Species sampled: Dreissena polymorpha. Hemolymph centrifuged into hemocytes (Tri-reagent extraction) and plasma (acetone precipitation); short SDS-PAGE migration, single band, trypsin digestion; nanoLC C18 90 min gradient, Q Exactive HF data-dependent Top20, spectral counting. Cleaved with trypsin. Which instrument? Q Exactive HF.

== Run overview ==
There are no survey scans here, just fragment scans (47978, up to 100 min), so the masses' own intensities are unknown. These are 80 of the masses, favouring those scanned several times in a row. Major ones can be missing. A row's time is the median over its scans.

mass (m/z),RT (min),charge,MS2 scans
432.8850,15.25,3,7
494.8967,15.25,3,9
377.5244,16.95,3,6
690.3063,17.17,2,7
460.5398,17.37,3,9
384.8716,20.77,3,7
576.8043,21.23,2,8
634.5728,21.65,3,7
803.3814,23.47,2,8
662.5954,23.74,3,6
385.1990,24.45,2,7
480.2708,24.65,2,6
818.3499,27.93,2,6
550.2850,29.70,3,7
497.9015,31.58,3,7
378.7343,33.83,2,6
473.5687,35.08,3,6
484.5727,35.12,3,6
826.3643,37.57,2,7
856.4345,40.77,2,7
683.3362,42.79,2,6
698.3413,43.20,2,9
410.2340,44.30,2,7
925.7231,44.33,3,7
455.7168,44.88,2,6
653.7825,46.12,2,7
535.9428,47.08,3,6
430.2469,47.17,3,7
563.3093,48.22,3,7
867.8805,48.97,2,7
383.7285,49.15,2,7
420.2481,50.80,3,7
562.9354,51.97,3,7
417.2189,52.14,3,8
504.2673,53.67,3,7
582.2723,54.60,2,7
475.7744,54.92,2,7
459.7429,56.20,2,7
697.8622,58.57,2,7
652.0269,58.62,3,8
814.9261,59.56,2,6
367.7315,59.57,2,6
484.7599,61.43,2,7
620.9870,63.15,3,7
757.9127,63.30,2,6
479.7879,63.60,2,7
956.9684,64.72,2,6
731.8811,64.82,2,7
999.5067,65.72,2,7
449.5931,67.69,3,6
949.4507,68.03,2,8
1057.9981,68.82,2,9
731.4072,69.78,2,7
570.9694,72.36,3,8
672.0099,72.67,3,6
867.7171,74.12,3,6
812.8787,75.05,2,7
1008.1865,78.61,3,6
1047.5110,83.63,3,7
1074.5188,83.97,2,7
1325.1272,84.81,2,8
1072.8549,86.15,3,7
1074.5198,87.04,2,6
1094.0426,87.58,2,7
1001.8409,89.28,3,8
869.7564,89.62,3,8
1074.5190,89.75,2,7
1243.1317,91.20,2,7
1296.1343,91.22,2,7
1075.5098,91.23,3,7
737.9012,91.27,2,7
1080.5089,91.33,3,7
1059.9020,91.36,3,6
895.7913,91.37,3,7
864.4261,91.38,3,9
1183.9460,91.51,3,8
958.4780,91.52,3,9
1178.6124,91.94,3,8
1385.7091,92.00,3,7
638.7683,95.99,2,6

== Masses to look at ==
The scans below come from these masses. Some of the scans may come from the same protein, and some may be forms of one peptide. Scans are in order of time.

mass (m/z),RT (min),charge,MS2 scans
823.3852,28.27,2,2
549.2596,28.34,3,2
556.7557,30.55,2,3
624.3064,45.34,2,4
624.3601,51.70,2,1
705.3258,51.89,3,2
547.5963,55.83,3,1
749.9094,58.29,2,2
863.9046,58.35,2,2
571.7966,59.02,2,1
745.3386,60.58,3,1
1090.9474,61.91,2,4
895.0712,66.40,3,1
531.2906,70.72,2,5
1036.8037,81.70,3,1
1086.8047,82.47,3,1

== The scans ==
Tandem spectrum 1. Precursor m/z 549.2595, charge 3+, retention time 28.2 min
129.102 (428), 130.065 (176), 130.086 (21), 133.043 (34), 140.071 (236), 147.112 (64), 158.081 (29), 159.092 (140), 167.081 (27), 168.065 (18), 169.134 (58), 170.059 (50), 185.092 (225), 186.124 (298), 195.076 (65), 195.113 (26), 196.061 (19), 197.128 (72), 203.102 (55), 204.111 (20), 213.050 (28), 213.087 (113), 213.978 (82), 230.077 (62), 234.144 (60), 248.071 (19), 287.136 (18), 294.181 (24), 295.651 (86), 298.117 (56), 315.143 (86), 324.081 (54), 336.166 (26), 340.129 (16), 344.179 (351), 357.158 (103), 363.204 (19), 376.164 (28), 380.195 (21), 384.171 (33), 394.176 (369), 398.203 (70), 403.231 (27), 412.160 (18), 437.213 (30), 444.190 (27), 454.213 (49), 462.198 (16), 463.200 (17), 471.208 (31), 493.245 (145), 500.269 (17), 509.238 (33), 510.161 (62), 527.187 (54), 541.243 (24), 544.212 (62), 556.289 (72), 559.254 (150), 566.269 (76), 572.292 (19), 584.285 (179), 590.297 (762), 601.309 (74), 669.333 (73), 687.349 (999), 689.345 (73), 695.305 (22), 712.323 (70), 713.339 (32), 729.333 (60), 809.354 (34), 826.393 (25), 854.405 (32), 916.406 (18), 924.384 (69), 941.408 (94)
Peptide call: ETGKWQNDPPVC[Carbamidomethyl]SK [99%]
From: Sushi, von Willebrand factor type A, EGF and pentraxin domain-containing protein 1 (DPMN_082738, A0A9D3Y9T2)
Annotated peaks:
687.349  y6
590.297  y5
129.102  y1-H2O
394.176  y3
344.179  y6^2
186.124  internal GK
584.285  b5-H2O
493.245  y4
159.092  W immonium
213.087  b2-H2O
357.158  internal PVC[Carbamidomethyl]
941.408  b8-H2O
295.651  y5^2
315.143  internal WQ
669.333  y6-H2O
197.128  internal PV
398.203  b4-H2O
147.112  y1
230.077  internal ND
544.212  internal WQND
234.144  y2
169.134  internal PV-CO
203.102  a2
454.213  internal PPVC[Carbamidomethyl]
133.043  C(cam) immonium
471.208  b8-H2O^2
376.164  y3-H2O
444.190  internal PVC[Carbamidomethyl]S
195.113  internal PP
826.393  b7-H2O
294.181  internal PPV
541.243  internal PPVC[Carbamidomethyl]S
130.086  y1-NH3
248.071  internal C[Carbamidomethyl]S
572.292  y5-H2O
287.136  y5-NH3^2

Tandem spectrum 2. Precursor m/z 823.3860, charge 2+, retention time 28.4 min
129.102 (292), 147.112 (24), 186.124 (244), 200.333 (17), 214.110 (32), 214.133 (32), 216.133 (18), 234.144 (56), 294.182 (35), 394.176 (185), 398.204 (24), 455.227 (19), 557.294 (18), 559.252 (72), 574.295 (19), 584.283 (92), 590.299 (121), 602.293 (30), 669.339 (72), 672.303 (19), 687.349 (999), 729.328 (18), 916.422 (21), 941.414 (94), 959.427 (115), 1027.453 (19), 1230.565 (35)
Same neutral mass as scan 1, in a different charge state and at about the same time. Recurring here: scan 1's y1, y2, y3, y5 and y6.
Peptide call: ETGKWQNDPPVC[Carbamidomethyl]SK [99%]
From: Sushi, von Willebrand factor type A, EGF and pentraxin domain-containing protein 1 (DPMN_082738, A0A9D3Y9T2)
Annotated peaks:
687.349  y6
129.102  y1-H2O
186.124  internal GK
394.176  y3
590.299  y5
959.427  b8
941.414  b8-H2O
584.283  b5-H2O
669.339  y6-H2O
234.144  y2
294.182  internal PPV
1230.565  y10
602.293  b5
147.112  y1
398.204  b4-H2O
916.422  y8
1027.453  y9-NH3
574.295  a5
216.133  y2-H2O

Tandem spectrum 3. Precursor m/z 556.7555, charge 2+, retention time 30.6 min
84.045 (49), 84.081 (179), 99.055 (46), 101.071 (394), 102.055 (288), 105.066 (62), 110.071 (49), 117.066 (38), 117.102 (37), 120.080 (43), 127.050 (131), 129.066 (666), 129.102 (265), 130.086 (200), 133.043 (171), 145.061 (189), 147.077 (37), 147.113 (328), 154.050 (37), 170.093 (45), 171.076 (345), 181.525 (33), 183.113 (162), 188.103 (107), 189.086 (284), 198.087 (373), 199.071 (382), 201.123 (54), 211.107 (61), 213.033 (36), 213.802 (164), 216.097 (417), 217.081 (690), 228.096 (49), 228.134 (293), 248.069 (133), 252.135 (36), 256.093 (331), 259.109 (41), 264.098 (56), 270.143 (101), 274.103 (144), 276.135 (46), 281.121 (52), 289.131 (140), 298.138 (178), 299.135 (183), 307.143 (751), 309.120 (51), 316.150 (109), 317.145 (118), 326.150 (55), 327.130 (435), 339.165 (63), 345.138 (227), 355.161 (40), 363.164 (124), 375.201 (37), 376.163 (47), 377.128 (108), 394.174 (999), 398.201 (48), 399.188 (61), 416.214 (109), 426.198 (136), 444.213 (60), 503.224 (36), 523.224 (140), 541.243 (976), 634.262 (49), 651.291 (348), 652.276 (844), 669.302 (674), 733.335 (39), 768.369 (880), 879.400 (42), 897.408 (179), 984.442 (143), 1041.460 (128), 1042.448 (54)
Peptide call: AGSEVQFSC[Carbamidomethyl]K [99%]
From: Sushi, von Willebrand factor type A, EGF and pentraxin domain-containing protein 1 (DPMN_082738, A0A9D3Y9T2)
Annotated peaks:
394.174  y3
541.243  y4
768.369  y6
652.276  y5-NH3
307.143  y2
217.081  internal SE
669.302  y5
129.066  b2
327.130  b4-H2O
216.097  b3
101.071  a2
199.071  internal SE-H2O
198.087  b3-H2O
651.291  y5-H2O
256.093  internal GSE-H2O
147.113  y1
228.134  internal VQ
102.055  E immonium
189.086  internal SE-CO
129.102  y1-H2O
345.138  b4
130.086  y1-NH3
145.061  internal GS
897.408  y7
84.081  K-NH3 immonium
298.138  internal SEV-H2O
133.043  C(cam) immonium
274.103  internal GSE
984.442  y8
289.131  y2-H2O
426.198  b5-H2O
248.069  internal SC[Carbamidomethyl]
127.050  internal GS-H2O
1041.460  y9
363.164  internal QFS
317.145  a4
316.150  internal SEV
416.214  a5
188.103  a3
444.213  b5
326.150  y5-H2O^2
84.045  E-H2O immonium
376.163  y3-H2O
276.135  internal QF
120.080  F immonium
879.400  y7-H2O
117.066  internal GS-CO
375.201  internal VQF

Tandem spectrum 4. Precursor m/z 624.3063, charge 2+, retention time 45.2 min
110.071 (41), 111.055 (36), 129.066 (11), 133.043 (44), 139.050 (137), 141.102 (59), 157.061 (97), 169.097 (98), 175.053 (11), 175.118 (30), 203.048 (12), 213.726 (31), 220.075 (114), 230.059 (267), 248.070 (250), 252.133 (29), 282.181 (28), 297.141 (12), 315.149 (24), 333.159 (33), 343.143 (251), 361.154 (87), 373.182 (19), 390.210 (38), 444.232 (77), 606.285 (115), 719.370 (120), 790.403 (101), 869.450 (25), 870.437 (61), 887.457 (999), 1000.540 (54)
Peptide call: C[Carbamidomethyl]SIPALSENTR [99%]
From: Sushi, von Willebrand factor type A, EGF and pentraxin domain-containing protein 1 (DPMN_082738, A0A9D3Y9T2)
Annotated peaks:
887.457  y8
230.059  b2-H2O
343.143  b3-H2O
248.070  b2
719.370  y6
606.285  y5
220.075  a2
790.403  y7
169.097  internal PA
361.154  b3
444.232  y8^2
870.437  y8-NH3
141.102  internal PA-CO
1000.540  y9
133.043  a1
390.210  y3
333.159  a3
175.118  y1
282.181  internal IPA
869.450  y8-H2O
373.182  y3-NH3

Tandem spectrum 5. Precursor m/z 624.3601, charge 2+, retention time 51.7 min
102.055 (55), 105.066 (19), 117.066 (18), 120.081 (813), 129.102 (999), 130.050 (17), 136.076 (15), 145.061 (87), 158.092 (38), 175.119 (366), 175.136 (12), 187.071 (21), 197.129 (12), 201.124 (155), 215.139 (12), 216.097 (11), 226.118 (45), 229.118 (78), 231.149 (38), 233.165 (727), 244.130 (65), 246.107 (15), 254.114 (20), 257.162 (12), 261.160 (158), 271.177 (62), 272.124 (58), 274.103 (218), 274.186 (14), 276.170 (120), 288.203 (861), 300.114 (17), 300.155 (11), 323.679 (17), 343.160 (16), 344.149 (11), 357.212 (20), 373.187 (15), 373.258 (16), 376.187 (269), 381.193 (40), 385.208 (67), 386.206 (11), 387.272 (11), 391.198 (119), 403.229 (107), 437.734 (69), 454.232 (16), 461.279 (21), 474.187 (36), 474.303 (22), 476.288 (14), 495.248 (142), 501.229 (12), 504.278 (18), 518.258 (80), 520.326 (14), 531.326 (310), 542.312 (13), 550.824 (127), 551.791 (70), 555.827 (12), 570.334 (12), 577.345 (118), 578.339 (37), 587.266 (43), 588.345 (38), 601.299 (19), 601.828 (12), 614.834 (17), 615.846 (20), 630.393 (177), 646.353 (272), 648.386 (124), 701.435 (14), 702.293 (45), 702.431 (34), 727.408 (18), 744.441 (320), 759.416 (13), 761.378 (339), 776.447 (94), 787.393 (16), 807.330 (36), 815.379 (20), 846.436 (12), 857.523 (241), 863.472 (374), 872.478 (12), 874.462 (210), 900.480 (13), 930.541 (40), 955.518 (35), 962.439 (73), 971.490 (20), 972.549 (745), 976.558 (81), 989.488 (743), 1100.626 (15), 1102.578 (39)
Peptide call: FKDLNVGSVIR [99%]
From: Sushi, von Willebrand factor type A, EGF and pentraxin domain-containing protein 1 (DPMN_082738, A0A9D3Y9T2)
Annotated peaks:
288.203  y2
120.081  F immonium
972.549  y9
175.119  y1
744.441  y7
531.326  y5
857.523  y8
630.393  y6
550.824  y10^2
276.170  b2
391.198  b3
244.130  internal VGS
271.177  y2-NH3
226.118  internal VGS-H2O
158.092  y1-NH3
955.518  y9-NH3
474.303  y4
357.212  internal KDL
615.846  precursor-NH3^2
601.299  b5-NH3
504.278  b4
727.408  y7-NH3
343.160  internal DLN
373.187  b3-H2O
476.288  a4
542.312  y10-NH3^2
257.162  y5-H2O^2
387.272  y3
Apparently also in the isolation window: FIDIDKDDLR [z=2] - b2 261.160, b3 376.187, y3 403.229, y4 518.258, y5 646.353, y6 761.378, y7 874.462, y8 989.488, y9 1102.578

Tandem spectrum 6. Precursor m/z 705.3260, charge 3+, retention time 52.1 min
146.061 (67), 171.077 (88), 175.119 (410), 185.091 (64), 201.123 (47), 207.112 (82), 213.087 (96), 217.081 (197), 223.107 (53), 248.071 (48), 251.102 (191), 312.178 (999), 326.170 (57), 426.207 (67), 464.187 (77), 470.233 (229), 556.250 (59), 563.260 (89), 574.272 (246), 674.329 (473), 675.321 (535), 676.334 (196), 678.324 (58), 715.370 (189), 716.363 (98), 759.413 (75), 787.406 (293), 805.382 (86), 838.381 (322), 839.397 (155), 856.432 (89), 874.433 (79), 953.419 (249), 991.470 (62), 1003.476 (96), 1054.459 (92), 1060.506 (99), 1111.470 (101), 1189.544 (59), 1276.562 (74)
Peptide call: TPRN[Deamidated]GFISEGTDYTFDHR [95%]
From: Sushi, von Willebrand factor type A, EGF and pentraxin domain-containing protein 1 (DPMN_082738, A0A9D3Y9T2)
Annotated peaks:
312.178  y2
675.321  y5
674.329  b6
175.119  y1
838.381  y6
787.406  b7
953.419  y7
574.272  y4
470.233  b4
217.081  internal SE
1111.470  y9
1060.506  b10
1003.476  b9
1054.459  y8
856.432  b8-H2O
874.433  b8
759.413  a7
1276.562  b12
426.207  internal PRN[Deamidated]G
556.250  y9^2
201.123  internal IS

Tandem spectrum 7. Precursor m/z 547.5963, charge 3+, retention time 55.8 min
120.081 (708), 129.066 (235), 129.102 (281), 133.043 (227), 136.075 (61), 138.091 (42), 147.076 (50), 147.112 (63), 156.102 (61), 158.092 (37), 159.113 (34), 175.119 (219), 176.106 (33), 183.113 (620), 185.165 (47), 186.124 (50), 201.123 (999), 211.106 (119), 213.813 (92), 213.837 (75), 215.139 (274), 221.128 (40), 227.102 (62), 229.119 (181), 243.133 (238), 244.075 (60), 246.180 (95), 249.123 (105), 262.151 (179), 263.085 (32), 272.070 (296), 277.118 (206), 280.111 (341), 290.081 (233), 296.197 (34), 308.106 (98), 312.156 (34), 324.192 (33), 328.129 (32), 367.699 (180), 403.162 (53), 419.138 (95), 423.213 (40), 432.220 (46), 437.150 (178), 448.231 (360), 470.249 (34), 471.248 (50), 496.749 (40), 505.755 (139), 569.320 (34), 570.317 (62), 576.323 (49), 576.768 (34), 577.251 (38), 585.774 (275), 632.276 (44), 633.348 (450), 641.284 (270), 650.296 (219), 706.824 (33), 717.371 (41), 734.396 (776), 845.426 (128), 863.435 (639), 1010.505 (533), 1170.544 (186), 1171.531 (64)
Peptide call: EVIEC[Carbamidomethyl]FETGKWSR [99%]
From: Sushi, von Willebrand factor type A, EGF and pentraxin domain-containing protein 1 (DPMN_082738, A0A9D3Y9T2)
Annotated peaks:
201.123  a2
734.396  y6
120.081  F immonium
863.435  y7
1010.505  y8
633.348  y5
448.231  y3
280.111  internal C[Carbamidomethyl]F-CO
272.070  internal EC[Carbamidomethyl]-H2O
585.774  y9^2
215.139  internal IE-CO
641.284  y10-H2O^2
243.133  internal IE
290.081  internal EC[Carbamidomethyl]
133.043  C(cam) immonium
650.296  y10^2
175.119  y1
277.118  internal FE
1170.544  y9
229.119  b2
367.699  y6^2
262.151  y2
437.150  internal EC[Carbamidomethyl]F
505.755  y8^2
845.426  y7-H2O
211.106  b2-H2O
249.123  internal FE-CO
308.106  internal C[Carbamidomethyl]F
419.138  internal EC[Carbamidomethyl]F-H2O
403.162  internal IEC[Carbamidomethyl]
471.248  b4
186.124  internal GK
576.323  y4
432.220  y7^2
717.371  y6-NH3
496.749  y8-H2O^2
423.213  y7-H2O^2
577.251  y9-NH3^2
158.092  y1-NH3
576.768  y9-H2O^2
324.192  b3-H2O
706.824  y11^2

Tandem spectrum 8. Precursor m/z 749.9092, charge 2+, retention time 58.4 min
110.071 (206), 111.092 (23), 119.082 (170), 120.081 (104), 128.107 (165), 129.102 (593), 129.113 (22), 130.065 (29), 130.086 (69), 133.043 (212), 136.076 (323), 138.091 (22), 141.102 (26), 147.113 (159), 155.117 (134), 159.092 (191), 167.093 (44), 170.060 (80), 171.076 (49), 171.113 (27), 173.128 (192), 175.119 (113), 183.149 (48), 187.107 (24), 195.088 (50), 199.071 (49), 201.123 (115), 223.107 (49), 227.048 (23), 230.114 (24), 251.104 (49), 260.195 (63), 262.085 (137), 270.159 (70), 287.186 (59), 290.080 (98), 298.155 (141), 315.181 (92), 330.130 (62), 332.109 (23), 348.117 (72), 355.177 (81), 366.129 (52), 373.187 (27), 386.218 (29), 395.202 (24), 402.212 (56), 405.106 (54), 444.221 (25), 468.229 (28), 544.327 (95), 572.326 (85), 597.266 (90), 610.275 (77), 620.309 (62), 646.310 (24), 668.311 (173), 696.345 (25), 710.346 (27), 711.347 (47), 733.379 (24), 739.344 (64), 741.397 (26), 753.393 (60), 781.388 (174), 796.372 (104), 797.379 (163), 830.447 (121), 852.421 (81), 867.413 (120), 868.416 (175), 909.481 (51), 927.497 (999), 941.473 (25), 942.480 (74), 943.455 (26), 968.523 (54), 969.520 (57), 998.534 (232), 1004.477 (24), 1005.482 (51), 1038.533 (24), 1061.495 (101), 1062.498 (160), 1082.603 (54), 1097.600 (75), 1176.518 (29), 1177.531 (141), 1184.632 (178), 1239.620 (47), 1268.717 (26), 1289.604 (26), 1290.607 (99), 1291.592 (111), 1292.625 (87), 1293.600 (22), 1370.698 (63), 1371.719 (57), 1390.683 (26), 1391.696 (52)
Peptide call: KWSVAPPLC[Carbamidomethyl]EAIK [99%]
From: Sushi, von Willebrand factor type A, EGF and pentraxin domain-containing protein 1 (DPMN_082738, A0A9D3Y9T2)
Annotated peaks:
927.497  y8
129.102  y1-H2O
998.534  y9
133.043  C(cam) immonium
159.092  W immonium
1184.632  y11
668.311  internal PPLC[Carbamidomethyl]EA
147.113  y1
298.155  b2-NH3
830.447  y7
544.327  a5
315.181  b2
597.266  internal PPLC[Carbamidomethyl]E
572.326  b5
355.177  internal WSV-H2O
1097.600  y10
130.086  y1-NH3
260.195  y2
1370.698  y12
620.309  y5
287.186  a2
402.212  b3
909.481  y8-H2O
1239.620  b11
468.229  internal PPLC[Carbamidomethyl]
373.187  internal WSV
741.397  precursor-NH3^2
444.221  internal WSVA
733.379  y6

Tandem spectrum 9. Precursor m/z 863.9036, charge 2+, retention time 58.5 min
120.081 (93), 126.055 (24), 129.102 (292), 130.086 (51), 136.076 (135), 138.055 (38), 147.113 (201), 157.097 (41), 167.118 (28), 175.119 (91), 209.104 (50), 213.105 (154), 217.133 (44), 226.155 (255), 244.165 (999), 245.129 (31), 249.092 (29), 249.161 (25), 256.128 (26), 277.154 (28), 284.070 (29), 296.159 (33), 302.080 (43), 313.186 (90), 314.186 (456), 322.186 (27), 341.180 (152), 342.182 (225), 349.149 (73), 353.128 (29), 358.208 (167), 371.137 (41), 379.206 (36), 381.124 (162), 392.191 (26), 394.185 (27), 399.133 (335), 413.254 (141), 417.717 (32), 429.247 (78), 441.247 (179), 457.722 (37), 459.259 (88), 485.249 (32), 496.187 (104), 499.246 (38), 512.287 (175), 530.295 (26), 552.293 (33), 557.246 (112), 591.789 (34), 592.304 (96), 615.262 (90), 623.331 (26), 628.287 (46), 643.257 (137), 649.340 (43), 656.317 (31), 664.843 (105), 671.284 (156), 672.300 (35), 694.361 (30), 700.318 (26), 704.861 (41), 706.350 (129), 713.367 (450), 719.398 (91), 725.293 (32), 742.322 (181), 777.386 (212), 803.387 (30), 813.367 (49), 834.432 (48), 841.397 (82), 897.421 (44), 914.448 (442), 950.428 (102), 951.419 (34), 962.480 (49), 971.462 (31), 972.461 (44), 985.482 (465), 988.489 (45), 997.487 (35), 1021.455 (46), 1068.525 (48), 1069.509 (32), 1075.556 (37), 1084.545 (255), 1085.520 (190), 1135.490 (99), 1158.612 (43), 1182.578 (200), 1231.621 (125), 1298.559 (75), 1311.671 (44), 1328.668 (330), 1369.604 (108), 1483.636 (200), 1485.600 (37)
Peptide call: C[Pyro-carbamidomethyl]ASPPFVAHANYANPK [70%]
From: Sushi, von Willebrand factor type A, EGF and pentraxin domain-containing protein 1 (DPMN_082738, A0A9D3Y9T2), if the peptide is right
Annotated peaks:
244.165  y2
985.482  y9
713.367  y13^2
914.448  y8
399.133  b4
1328.668  y12
129.102  y1-H2O
226.155  y2-H2O
1084.545  y10
342.182  internal PPF
777.386  y7
147.113  y1
1483.636  b14
742.322  b7
441.247  internal PPFV
512.287  internal PPFVA
358.208  y3
381.124  b4-H2O
341.180  y3-NH3
643.257  b6
136.076  Y immonium
706.350  y6
1231.621  y11
1369.604  b13
664.843  y12^2
496.187  b5
950.428  b9
1135.490  b11
592.304  y5
120.081  F immonium
615.262  a6
429.247  y4
1298.559  b12
349.149  internal ANY
130.086  y1-NH3
209.104  internal AH
813.367  b8
1021.455  b10
217.133  internal PF-CO
897.421  y8-NH3
649.340  internal PPFVAH
302.080  b3
371.137  a4
704.861  y13-NH3^2
457.722  y8^2
379.206  internal VAHA
552.293  internal PFVAH
656.317  y12-NH3^2
245.129  internal PF
284.070  b3-H2O
394.185  internal AHAN
256.128  internal ASP
623.331  internal PFVAHA

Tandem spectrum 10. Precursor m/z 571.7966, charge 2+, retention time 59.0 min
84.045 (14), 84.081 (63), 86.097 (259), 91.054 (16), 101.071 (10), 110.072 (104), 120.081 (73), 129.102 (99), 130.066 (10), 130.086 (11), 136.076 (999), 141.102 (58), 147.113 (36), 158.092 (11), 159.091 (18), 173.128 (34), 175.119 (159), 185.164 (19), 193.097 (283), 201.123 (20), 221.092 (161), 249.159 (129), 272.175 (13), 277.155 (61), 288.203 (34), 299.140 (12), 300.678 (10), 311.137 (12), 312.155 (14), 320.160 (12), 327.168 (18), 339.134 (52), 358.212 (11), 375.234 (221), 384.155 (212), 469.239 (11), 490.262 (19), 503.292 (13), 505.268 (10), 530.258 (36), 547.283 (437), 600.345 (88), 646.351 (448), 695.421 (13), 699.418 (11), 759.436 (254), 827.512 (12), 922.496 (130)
Peptide call: GYYLVGDSIR [99%]
From: Sushi, von Willebrand factor type A, EGF and pentraxin domain-containing protein 1 (DPMN_082738, A0A9D3Y9T2)
Annotated peaks:
136.076  Y immonium
646.351  y6
547.283  y5
193.097  a2
86.097  L/I immonium
759.436  y7
375.234  y3
384.155  b3
221.092  b2
175.119  y1
922.496  y8
249.159  internal YL-CO
277.155  internal YL
530.258  y5-NH3
173.128  internal SI-CO
288.203  y2
201.123  internal SI
490.262  y4
158.092  y1-NH3
358.212  y3-NH3

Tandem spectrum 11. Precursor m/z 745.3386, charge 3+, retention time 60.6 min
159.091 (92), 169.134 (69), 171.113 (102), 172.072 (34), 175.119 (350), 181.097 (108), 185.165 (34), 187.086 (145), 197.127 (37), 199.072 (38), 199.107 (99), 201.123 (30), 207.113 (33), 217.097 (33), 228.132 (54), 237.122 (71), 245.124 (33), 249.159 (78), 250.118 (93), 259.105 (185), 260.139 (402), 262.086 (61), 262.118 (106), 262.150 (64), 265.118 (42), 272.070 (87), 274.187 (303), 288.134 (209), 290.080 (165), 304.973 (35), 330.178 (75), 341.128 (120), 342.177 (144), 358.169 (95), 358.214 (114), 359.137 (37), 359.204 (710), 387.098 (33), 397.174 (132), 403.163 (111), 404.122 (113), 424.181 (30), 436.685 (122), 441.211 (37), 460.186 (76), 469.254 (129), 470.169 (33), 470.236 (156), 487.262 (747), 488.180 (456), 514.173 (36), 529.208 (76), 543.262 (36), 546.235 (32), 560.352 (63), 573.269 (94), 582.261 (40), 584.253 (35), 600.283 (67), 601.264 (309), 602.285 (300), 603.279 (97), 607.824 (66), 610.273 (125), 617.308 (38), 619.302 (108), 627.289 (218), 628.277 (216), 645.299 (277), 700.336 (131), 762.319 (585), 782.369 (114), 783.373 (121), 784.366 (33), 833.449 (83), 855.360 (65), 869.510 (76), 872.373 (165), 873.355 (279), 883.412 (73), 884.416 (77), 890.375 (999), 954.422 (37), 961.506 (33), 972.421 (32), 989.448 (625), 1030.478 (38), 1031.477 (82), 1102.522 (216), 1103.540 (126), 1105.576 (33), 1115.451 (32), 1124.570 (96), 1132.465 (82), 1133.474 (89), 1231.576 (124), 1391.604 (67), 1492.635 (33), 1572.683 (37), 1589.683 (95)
Peptide call: TWSGNVPTC[Carbamidomethyl]ELVQC[Carbamidomethyl]DQPSR [99%]
From: Sushi, von Willebrand factor type A, EGF and pentraxin domain-containing protein 1 (DPMN_082738, A0A9D3Y9T2)
Annotated peaks:
890.375  y7
487.262  y4
359.204  y3
989.448  y8
762.319  y6
488.180  internal PTC[Carbamidomethyl]E
260.139  a2
175.119  y1
601.264  internal PTC[Carbamidomethyl]EL
602.285  y5
873.355  y7-NH3
645.299  b6
627.289  b6-H2O
1102.522  y9
628.277  b6-NH3
288.134  b2
259.105  internal SGN
290.080  internal C[Carbamidomethyl]E
872.373  y7-H2O
470.236  y4-NH3
342.177  y3-NH3
700.336  internal PTC[Carbamidomethyl]ELV
469.254  y4-H2O
1231.576  y10
436.685  y7-H2O^2
341.128  internal PTC[Carbamidomethyl]-H2O
404.122  internal QC[Carbamidomethyl]D
403.163  internal C[Carbamidomethyl]EL
181.097  internal PT-H2O
171.113  internal PT-CO
199.107  internal PT
1589.683  y13
358.169  internal SGNV
159.091  W immonium
1133.474  b10 isotope
272.070  internal C[Carbamidomethyl]E-H2O
1132.465  b10
529.208  b5-NH3
169.134  internal VP-CO
1391.604  y11
262.150  y2
262.086  internal TC[Carbamidomethyl]
228.132  internal VQ
617.308  a6
197.127  internal VP
1572.683  y13-NH3
359.137  internal PTC[Carbamidomethyl]
543.262  y9-NH3^2
172.072  internal GN
245.124  y2-NH3
1492.635  y12
546.235  b5
972.421  y8-NH3
1115.451  b10-NH3
Apparently also in the isolation window: FNYKPGTTYEFTYETDVR [z=3] - b2 262.118, y2 274.187, y5 619.302, y6 782.369, y7 883.412, y8 1030.478

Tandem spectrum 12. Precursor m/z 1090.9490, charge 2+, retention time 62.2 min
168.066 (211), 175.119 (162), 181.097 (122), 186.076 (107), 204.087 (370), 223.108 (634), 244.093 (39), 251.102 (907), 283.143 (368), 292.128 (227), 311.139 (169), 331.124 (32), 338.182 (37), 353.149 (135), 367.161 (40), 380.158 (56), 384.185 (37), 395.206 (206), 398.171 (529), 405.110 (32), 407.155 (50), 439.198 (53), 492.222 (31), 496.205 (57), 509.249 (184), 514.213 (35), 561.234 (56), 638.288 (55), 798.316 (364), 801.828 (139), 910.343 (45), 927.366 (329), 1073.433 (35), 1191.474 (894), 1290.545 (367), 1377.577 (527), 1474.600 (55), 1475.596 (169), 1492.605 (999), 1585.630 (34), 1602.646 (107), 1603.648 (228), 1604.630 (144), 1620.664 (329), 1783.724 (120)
Peptide call: SYFYQN[Deamidated]SVTYEC[Carbamidomethyl]ENGYR [99%]
From: Sushi, von Willebrand factor type A, EGF and pentraxin domain-containing protein 1 (DPMN_082738, A0A9D3Y9T2)
Annotated peaks:
1492.605  y12
251.102  b2
1191.474  y9
223.108  a2
398.171  b3
1377.577  y11
283.143  internal YF-CO
1290.545  y10
798.316  y6
1620.664  y13
927.366  y7
1603.648  y13-NH3
292.128  internal YQ
395.206  y3
509.249  y4
311.139  internal YF
175.119  y1
801.828  y13-H2O^2
1783.724  y14
1602.646  y13-H2O
561.234  b4
380.158  b3-H2O
1474.600  y12-H2O
638.288  y5
439.198  internal FYQ
407.155  internal YQN[Deamidated]
910.343  y7-NH3
244.093  internal QN[Deamidated]
338.182  y2
331.124  internal QN[Deamidated]S
492.222  y4-NH3

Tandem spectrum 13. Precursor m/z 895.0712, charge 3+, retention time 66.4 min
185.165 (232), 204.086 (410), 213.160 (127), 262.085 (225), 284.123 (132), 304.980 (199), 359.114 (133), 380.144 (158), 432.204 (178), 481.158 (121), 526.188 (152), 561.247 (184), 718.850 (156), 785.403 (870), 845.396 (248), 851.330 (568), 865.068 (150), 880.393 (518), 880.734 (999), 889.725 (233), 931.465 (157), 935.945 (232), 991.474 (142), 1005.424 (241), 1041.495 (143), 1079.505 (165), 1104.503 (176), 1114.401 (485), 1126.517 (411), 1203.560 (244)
Peptide call: TC[Carbamidomethyl]LETGEWDRPIVVC[Carbamidomethyl]NAVEC[Carbamidomethyl]PR with a sodium ion in place of a proton (+21.982 Da) (unlocalised) [40%]
From: Sushi, von Willebrand factor type A, EGF and pentraxin domain-containing protein 1 (DPMN_082738, A0A9D3Y9T2), if the peptide is right
Annotated peaks:
785.403  y13^2
1114.401  b9
1126.517  b19^2
845.396  y7
1203.560  y10
1005.424  y8
935.945  y15^2
185.165  internal IV-CO
262.085  b2
561.247  y4
432.204  y3
1104.503  y9
1079.505  y18^2
526.188  b4
991.474  y16-H2O^2
213.160  internal IV

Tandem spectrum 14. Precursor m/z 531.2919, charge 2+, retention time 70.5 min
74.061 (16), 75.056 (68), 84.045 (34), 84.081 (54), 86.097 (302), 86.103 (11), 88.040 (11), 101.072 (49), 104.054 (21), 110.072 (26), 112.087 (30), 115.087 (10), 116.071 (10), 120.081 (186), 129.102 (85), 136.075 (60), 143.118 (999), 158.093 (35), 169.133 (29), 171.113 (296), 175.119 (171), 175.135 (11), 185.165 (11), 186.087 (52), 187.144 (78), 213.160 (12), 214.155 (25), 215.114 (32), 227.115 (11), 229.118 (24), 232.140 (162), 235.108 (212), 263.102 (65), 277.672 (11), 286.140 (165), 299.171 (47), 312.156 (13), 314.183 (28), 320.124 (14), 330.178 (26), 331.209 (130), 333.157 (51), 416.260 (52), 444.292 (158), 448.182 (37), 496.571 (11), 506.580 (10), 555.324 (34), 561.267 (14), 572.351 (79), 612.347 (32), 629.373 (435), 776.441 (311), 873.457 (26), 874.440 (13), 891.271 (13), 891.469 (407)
Peptide call: GIDFGQIVGR [99%]
From: Sushi, von Willebrand factor type A, EGF and pentraxin domain-containing protein 1 (DPMN_082738, A0A9D3Y9T2)
Annotated peaks:
143.118  a2
629.373  y6
891.469  y8
776.441  y7
86.097  L/I immonium
171.113  b2
235.108  internal DF-CO
120.081  F immonium
175.119  y1
286.140  b3
232.140  y2
444.292  y4
331.209  y3
572.351  y5
263.102  internal DF
186.087  internal GQ
333.157  internal FGQ
101.072  Q immonium
299.171  internal GQI
448.182  internal DFGQ
158.093  y1-NH3
555.324  y5-NH3
84.045  Q-NH3 immonium
612.347  y6-NH3
215.114  y2-NH3
112.087  R-NH3 immonium
314.183  y3-NH3
873.457  y8-H2O
229.118  internal ID
320.124  internal DFG
874.440  y8-NH3
213.160  internal IV
88.040  D immonium
185.165  internal IV-CO

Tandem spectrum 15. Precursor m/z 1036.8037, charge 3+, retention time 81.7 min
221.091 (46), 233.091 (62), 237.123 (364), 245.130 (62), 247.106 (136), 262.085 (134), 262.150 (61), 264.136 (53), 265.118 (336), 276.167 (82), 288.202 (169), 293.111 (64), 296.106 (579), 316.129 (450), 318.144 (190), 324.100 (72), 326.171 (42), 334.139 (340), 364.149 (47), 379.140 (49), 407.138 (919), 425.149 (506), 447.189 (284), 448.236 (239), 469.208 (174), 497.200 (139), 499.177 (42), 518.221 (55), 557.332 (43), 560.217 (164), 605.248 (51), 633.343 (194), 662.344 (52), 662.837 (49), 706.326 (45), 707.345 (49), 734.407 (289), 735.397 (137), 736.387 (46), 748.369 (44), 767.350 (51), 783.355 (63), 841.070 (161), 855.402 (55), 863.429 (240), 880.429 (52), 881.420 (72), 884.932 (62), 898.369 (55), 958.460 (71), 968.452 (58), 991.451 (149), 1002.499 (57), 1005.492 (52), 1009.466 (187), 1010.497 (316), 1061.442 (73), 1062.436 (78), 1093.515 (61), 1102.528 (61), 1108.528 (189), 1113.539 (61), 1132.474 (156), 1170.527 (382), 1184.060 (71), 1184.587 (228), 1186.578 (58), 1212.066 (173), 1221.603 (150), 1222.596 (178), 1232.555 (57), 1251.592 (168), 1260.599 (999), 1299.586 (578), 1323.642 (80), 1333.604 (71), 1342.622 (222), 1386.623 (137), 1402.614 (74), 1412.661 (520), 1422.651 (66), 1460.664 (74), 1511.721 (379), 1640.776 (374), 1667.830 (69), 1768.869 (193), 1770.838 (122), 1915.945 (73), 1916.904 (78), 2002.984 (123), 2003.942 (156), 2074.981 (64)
Peptide call: YTC[Carbamidomethyl]YPGYEASFKEVIEC[Carbamidomethyl]FETGKWSR isolated at M+1 [99%]
From: Sushi, von Willebrand factor type A, EGF and pentraxin domain-containing protein 1 (DPMN_082738, A0A9D3Y9T2)
Annotated peaks:
1260.599  y21^2
407.138  b3-H2O
296.106  internal C[Carbamidomethyl]Y-CO
1299.586  y10
1412.661  y11
425.149  b3
1170.527  y9
1511.721  y12
1640.776  y13
237.123  a2
265.118  b2
1010.497  y8
734.407  y6
447.189  internal PGYE
863.429  y7
448.236  y3
633.343  y5
1768.869  y14
318.144  internal YPG
1212.066  y20^2
1251.592  y21-H2O^2
247.106  b2-H2O
262.085  internal TC[Carbamidomethyl]
2002.984  y16
1915.945  y15
324.100  internal C[Carbamidomethyl]Y
958.460  y15^2
1333.604  y22-NH3^2
293.111  internal YE
884.932  y14^2
262.150  y2
1093.515  y18-NH3^2
518.221  internal PGYEA
364.149  internal YEA
221.091  internal GY

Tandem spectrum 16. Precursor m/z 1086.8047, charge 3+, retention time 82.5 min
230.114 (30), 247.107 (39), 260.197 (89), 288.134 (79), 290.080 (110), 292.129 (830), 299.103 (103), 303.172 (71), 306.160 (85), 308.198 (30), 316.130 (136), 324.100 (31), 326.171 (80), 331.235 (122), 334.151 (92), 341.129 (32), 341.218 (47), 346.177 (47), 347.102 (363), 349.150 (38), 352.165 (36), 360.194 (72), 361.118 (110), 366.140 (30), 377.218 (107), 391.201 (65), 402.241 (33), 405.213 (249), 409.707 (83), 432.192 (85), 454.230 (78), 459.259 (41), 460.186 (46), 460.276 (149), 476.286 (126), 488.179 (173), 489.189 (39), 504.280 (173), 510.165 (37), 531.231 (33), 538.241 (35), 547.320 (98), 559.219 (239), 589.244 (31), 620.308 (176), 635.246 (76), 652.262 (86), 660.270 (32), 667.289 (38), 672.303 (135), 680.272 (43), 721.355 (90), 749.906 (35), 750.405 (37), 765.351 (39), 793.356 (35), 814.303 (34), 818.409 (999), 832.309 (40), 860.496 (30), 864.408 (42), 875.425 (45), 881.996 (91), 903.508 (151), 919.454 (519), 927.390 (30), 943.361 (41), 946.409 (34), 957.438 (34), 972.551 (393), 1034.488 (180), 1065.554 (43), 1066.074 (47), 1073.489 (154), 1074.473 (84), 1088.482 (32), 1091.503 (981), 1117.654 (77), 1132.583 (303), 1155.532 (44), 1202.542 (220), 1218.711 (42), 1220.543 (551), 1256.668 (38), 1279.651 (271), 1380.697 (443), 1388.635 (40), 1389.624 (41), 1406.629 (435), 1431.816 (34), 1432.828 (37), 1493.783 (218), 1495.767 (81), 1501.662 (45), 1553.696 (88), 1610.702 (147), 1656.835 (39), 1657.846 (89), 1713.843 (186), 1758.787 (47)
Peptide call: GYALVGSDTQYC[Carbamidomethyl]GEFGFWEGDTPTC[Carbamidomethyl]EAIK [99%]
From: Sushi, von Willebrand factor type A, EGF and pentraxin domain-containing protein 1 (DPMN_082738, A0A9D3Y9T2)
Annotated peaks:
818.409  y7
1091.503  y10
292.129  b3
1220.543  y11
919.454  y8
1406.629  y12
347.102  internal C[Carbamidomethyl]GE
405.213  b4
559.219  internal PTC[Carbamidomethyl]EA
1202.542  y11-H2O
1034.488  y9
620.308  y5
488.179  internal WEGD
504.280  b5
1073.489  y10-H2O
460.276  y4
1610.702  y14
316.130  internal WE
672.303  internal PTC[Carbamidomethyl]EAI
476.286  a5
331.235  y3
361.118  internal C[Carbamidomethyl]EA
290.080  internal C[Carbamidomethyl]E
377.218  a4
721.355  y6
260.197  y2
1553.696  y13
1074.473  y10-NH3
409.707  y7^2
288.134  internal WE-CO
341.218  internal ALVG
460.186  internal TPTC[Carbamidomethyl]
1155.532  b11
864.408  b9
510.165  internal YC[Carbamidomethyl]GE
352.165  internal FGF
324.100  internal YC[Carbamidomethyl]
230.114  internal TQ

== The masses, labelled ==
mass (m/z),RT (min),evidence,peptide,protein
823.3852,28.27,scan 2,ETGKWQNDPPVC[Carbamidomethyl]SK,"Sushi, von Willebrand factor type A, EGF and pentraxin domain-containing protein 1 (A0A9D3Y9T2)"
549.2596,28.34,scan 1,ETGKWQNDPPVC[Carbamidomethyl]SK,"Sushi, von Willebrand factor type A, EGF and pentraxin domain-containing protein 1 (A0A9D3Y9T2)"
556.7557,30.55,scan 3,AGSEVQFSC[Carbamidomethyl]K,"Sushi, von Willebrand factor type A, EGF and pentraxin domain-containing protein 1 (A0A9D3Y9T2)"
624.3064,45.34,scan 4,C[Carbamidomethyl]SIPALSENTR,"Sushi, von Willebrand factor type A, EGF and pentraxin domain-containing protein 1 (A0A9D3Y9T2)"
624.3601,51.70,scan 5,FKDLNVGSVIR,"Sushi, von Willebrand factor type A, EGF and pentraxin domain-containing protein 1 (A0A9D3Y9T2)"
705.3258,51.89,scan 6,TPRN[Deamidated]GFISEGTDYTFDHR,"Sushi, von Willebrand factor type A, EGF and pentraxin domain-containing protein 1 (A0A9D3Y9T2)"
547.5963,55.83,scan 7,EVIEC[Carbamidomethyl]FETGKWSR,"Sushi, von Willebrand factor type A, EGF and pentraxin domain-containing protein 1 (A0A9D3Y9T2)"
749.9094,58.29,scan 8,KWSVAPPLC[Carbamidomethyl]EAIK,"Sushi, von Willebrand factor type A, EGF and pentraxin domain-containing protein 1 (A0A9D3Y9T2)"
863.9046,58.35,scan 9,C[Pyro-carbamidomethyl]ASPPFVAHANYANPK (uncertain),"Sushi, von Willebrand factor type A, EGF and pentraxin domain-containing protein 1 (A0A9D3Y9T2), if the peptide is right"
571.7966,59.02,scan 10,GYYLVGDSIR,"Sushi, von Willebrand factor type A, EGF and pentraxin domain-containing protein 1 (A0A9D3Y9T2)"
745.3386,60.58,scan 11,TWSGNVPTC[Carbamidomethyl]ELVQC[Carbamidomethyl]DQPSR,"Sushi, von Willebrand factor type A, EGF and pentraxin domain-containing protein 1 (A0A9D3Y9T2)"
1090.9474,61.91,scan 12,SYFYQN[Deamidated]SVTYEC[Carbamidomethyl]ENGYR,"Sushi, von Willebrand factor type A, EGF and pentraxin domain-containing protein 1 (A0A9D3Y9T2)"
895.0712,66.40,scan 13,TC[Carbamidomethyl]LETGEWDRPIVVC[Carbamidomethyl]NAVEC[Carbamidomethyl]PR with a sodium ion in place of a proton (+21.982 Da); the site is not settled (only a guess),"Sushi, von Willebrand factor type A, EGF and pentraxin domain-containing protein 1 (A0A9D3Y9T2), if the peptide is right"
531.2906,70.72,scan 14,GIDFGQIVGR,"Sushi, von Willebrand factor type A, EGF and pentraxin domain-containing protein 1 (A0A9D3Y9T2)"
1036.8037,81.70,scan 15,YTC[Carbamidomethyl]YPGYEASFKEVIEC[Carbamidomethyl]FETGKWSR isolated at M+1,"Sushi, von Willebrand factor type A, EGF and pentraxin domain-containing protein 1 (A0A9D3Y9T2)"
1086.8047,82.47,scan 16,GYALVGSDTQYC[Carbamidomethyl]GEFGFWEGDTPTC[Carbamidomethyl]EAIK,"Sushi, von Willebrand factor type A, EGF and pentraxin domain-containing protein 1 (A0A9D3Y9T2)"

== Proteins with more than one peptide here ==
- Scans 1, 2, 3, 4, 5, 6, 7, 8, 10, 11, 12, 14, 15 and 16: 13 peptides of Sushi, von Willebrand factor type A, EGF and pentraxin domain-containing protein 1 (DPMN_082738, A0A9D3Y9T2). These scans cover residues 1614-1623, 1661-1678, 1686-1725, 1869-1893, 1969-1978, 2006-2019, 2037-2053, 2067-2079, 2219-2229, 2293-2302 and 2309-2327 of its 3661 residues. Scans 9 and 13 may belong here too.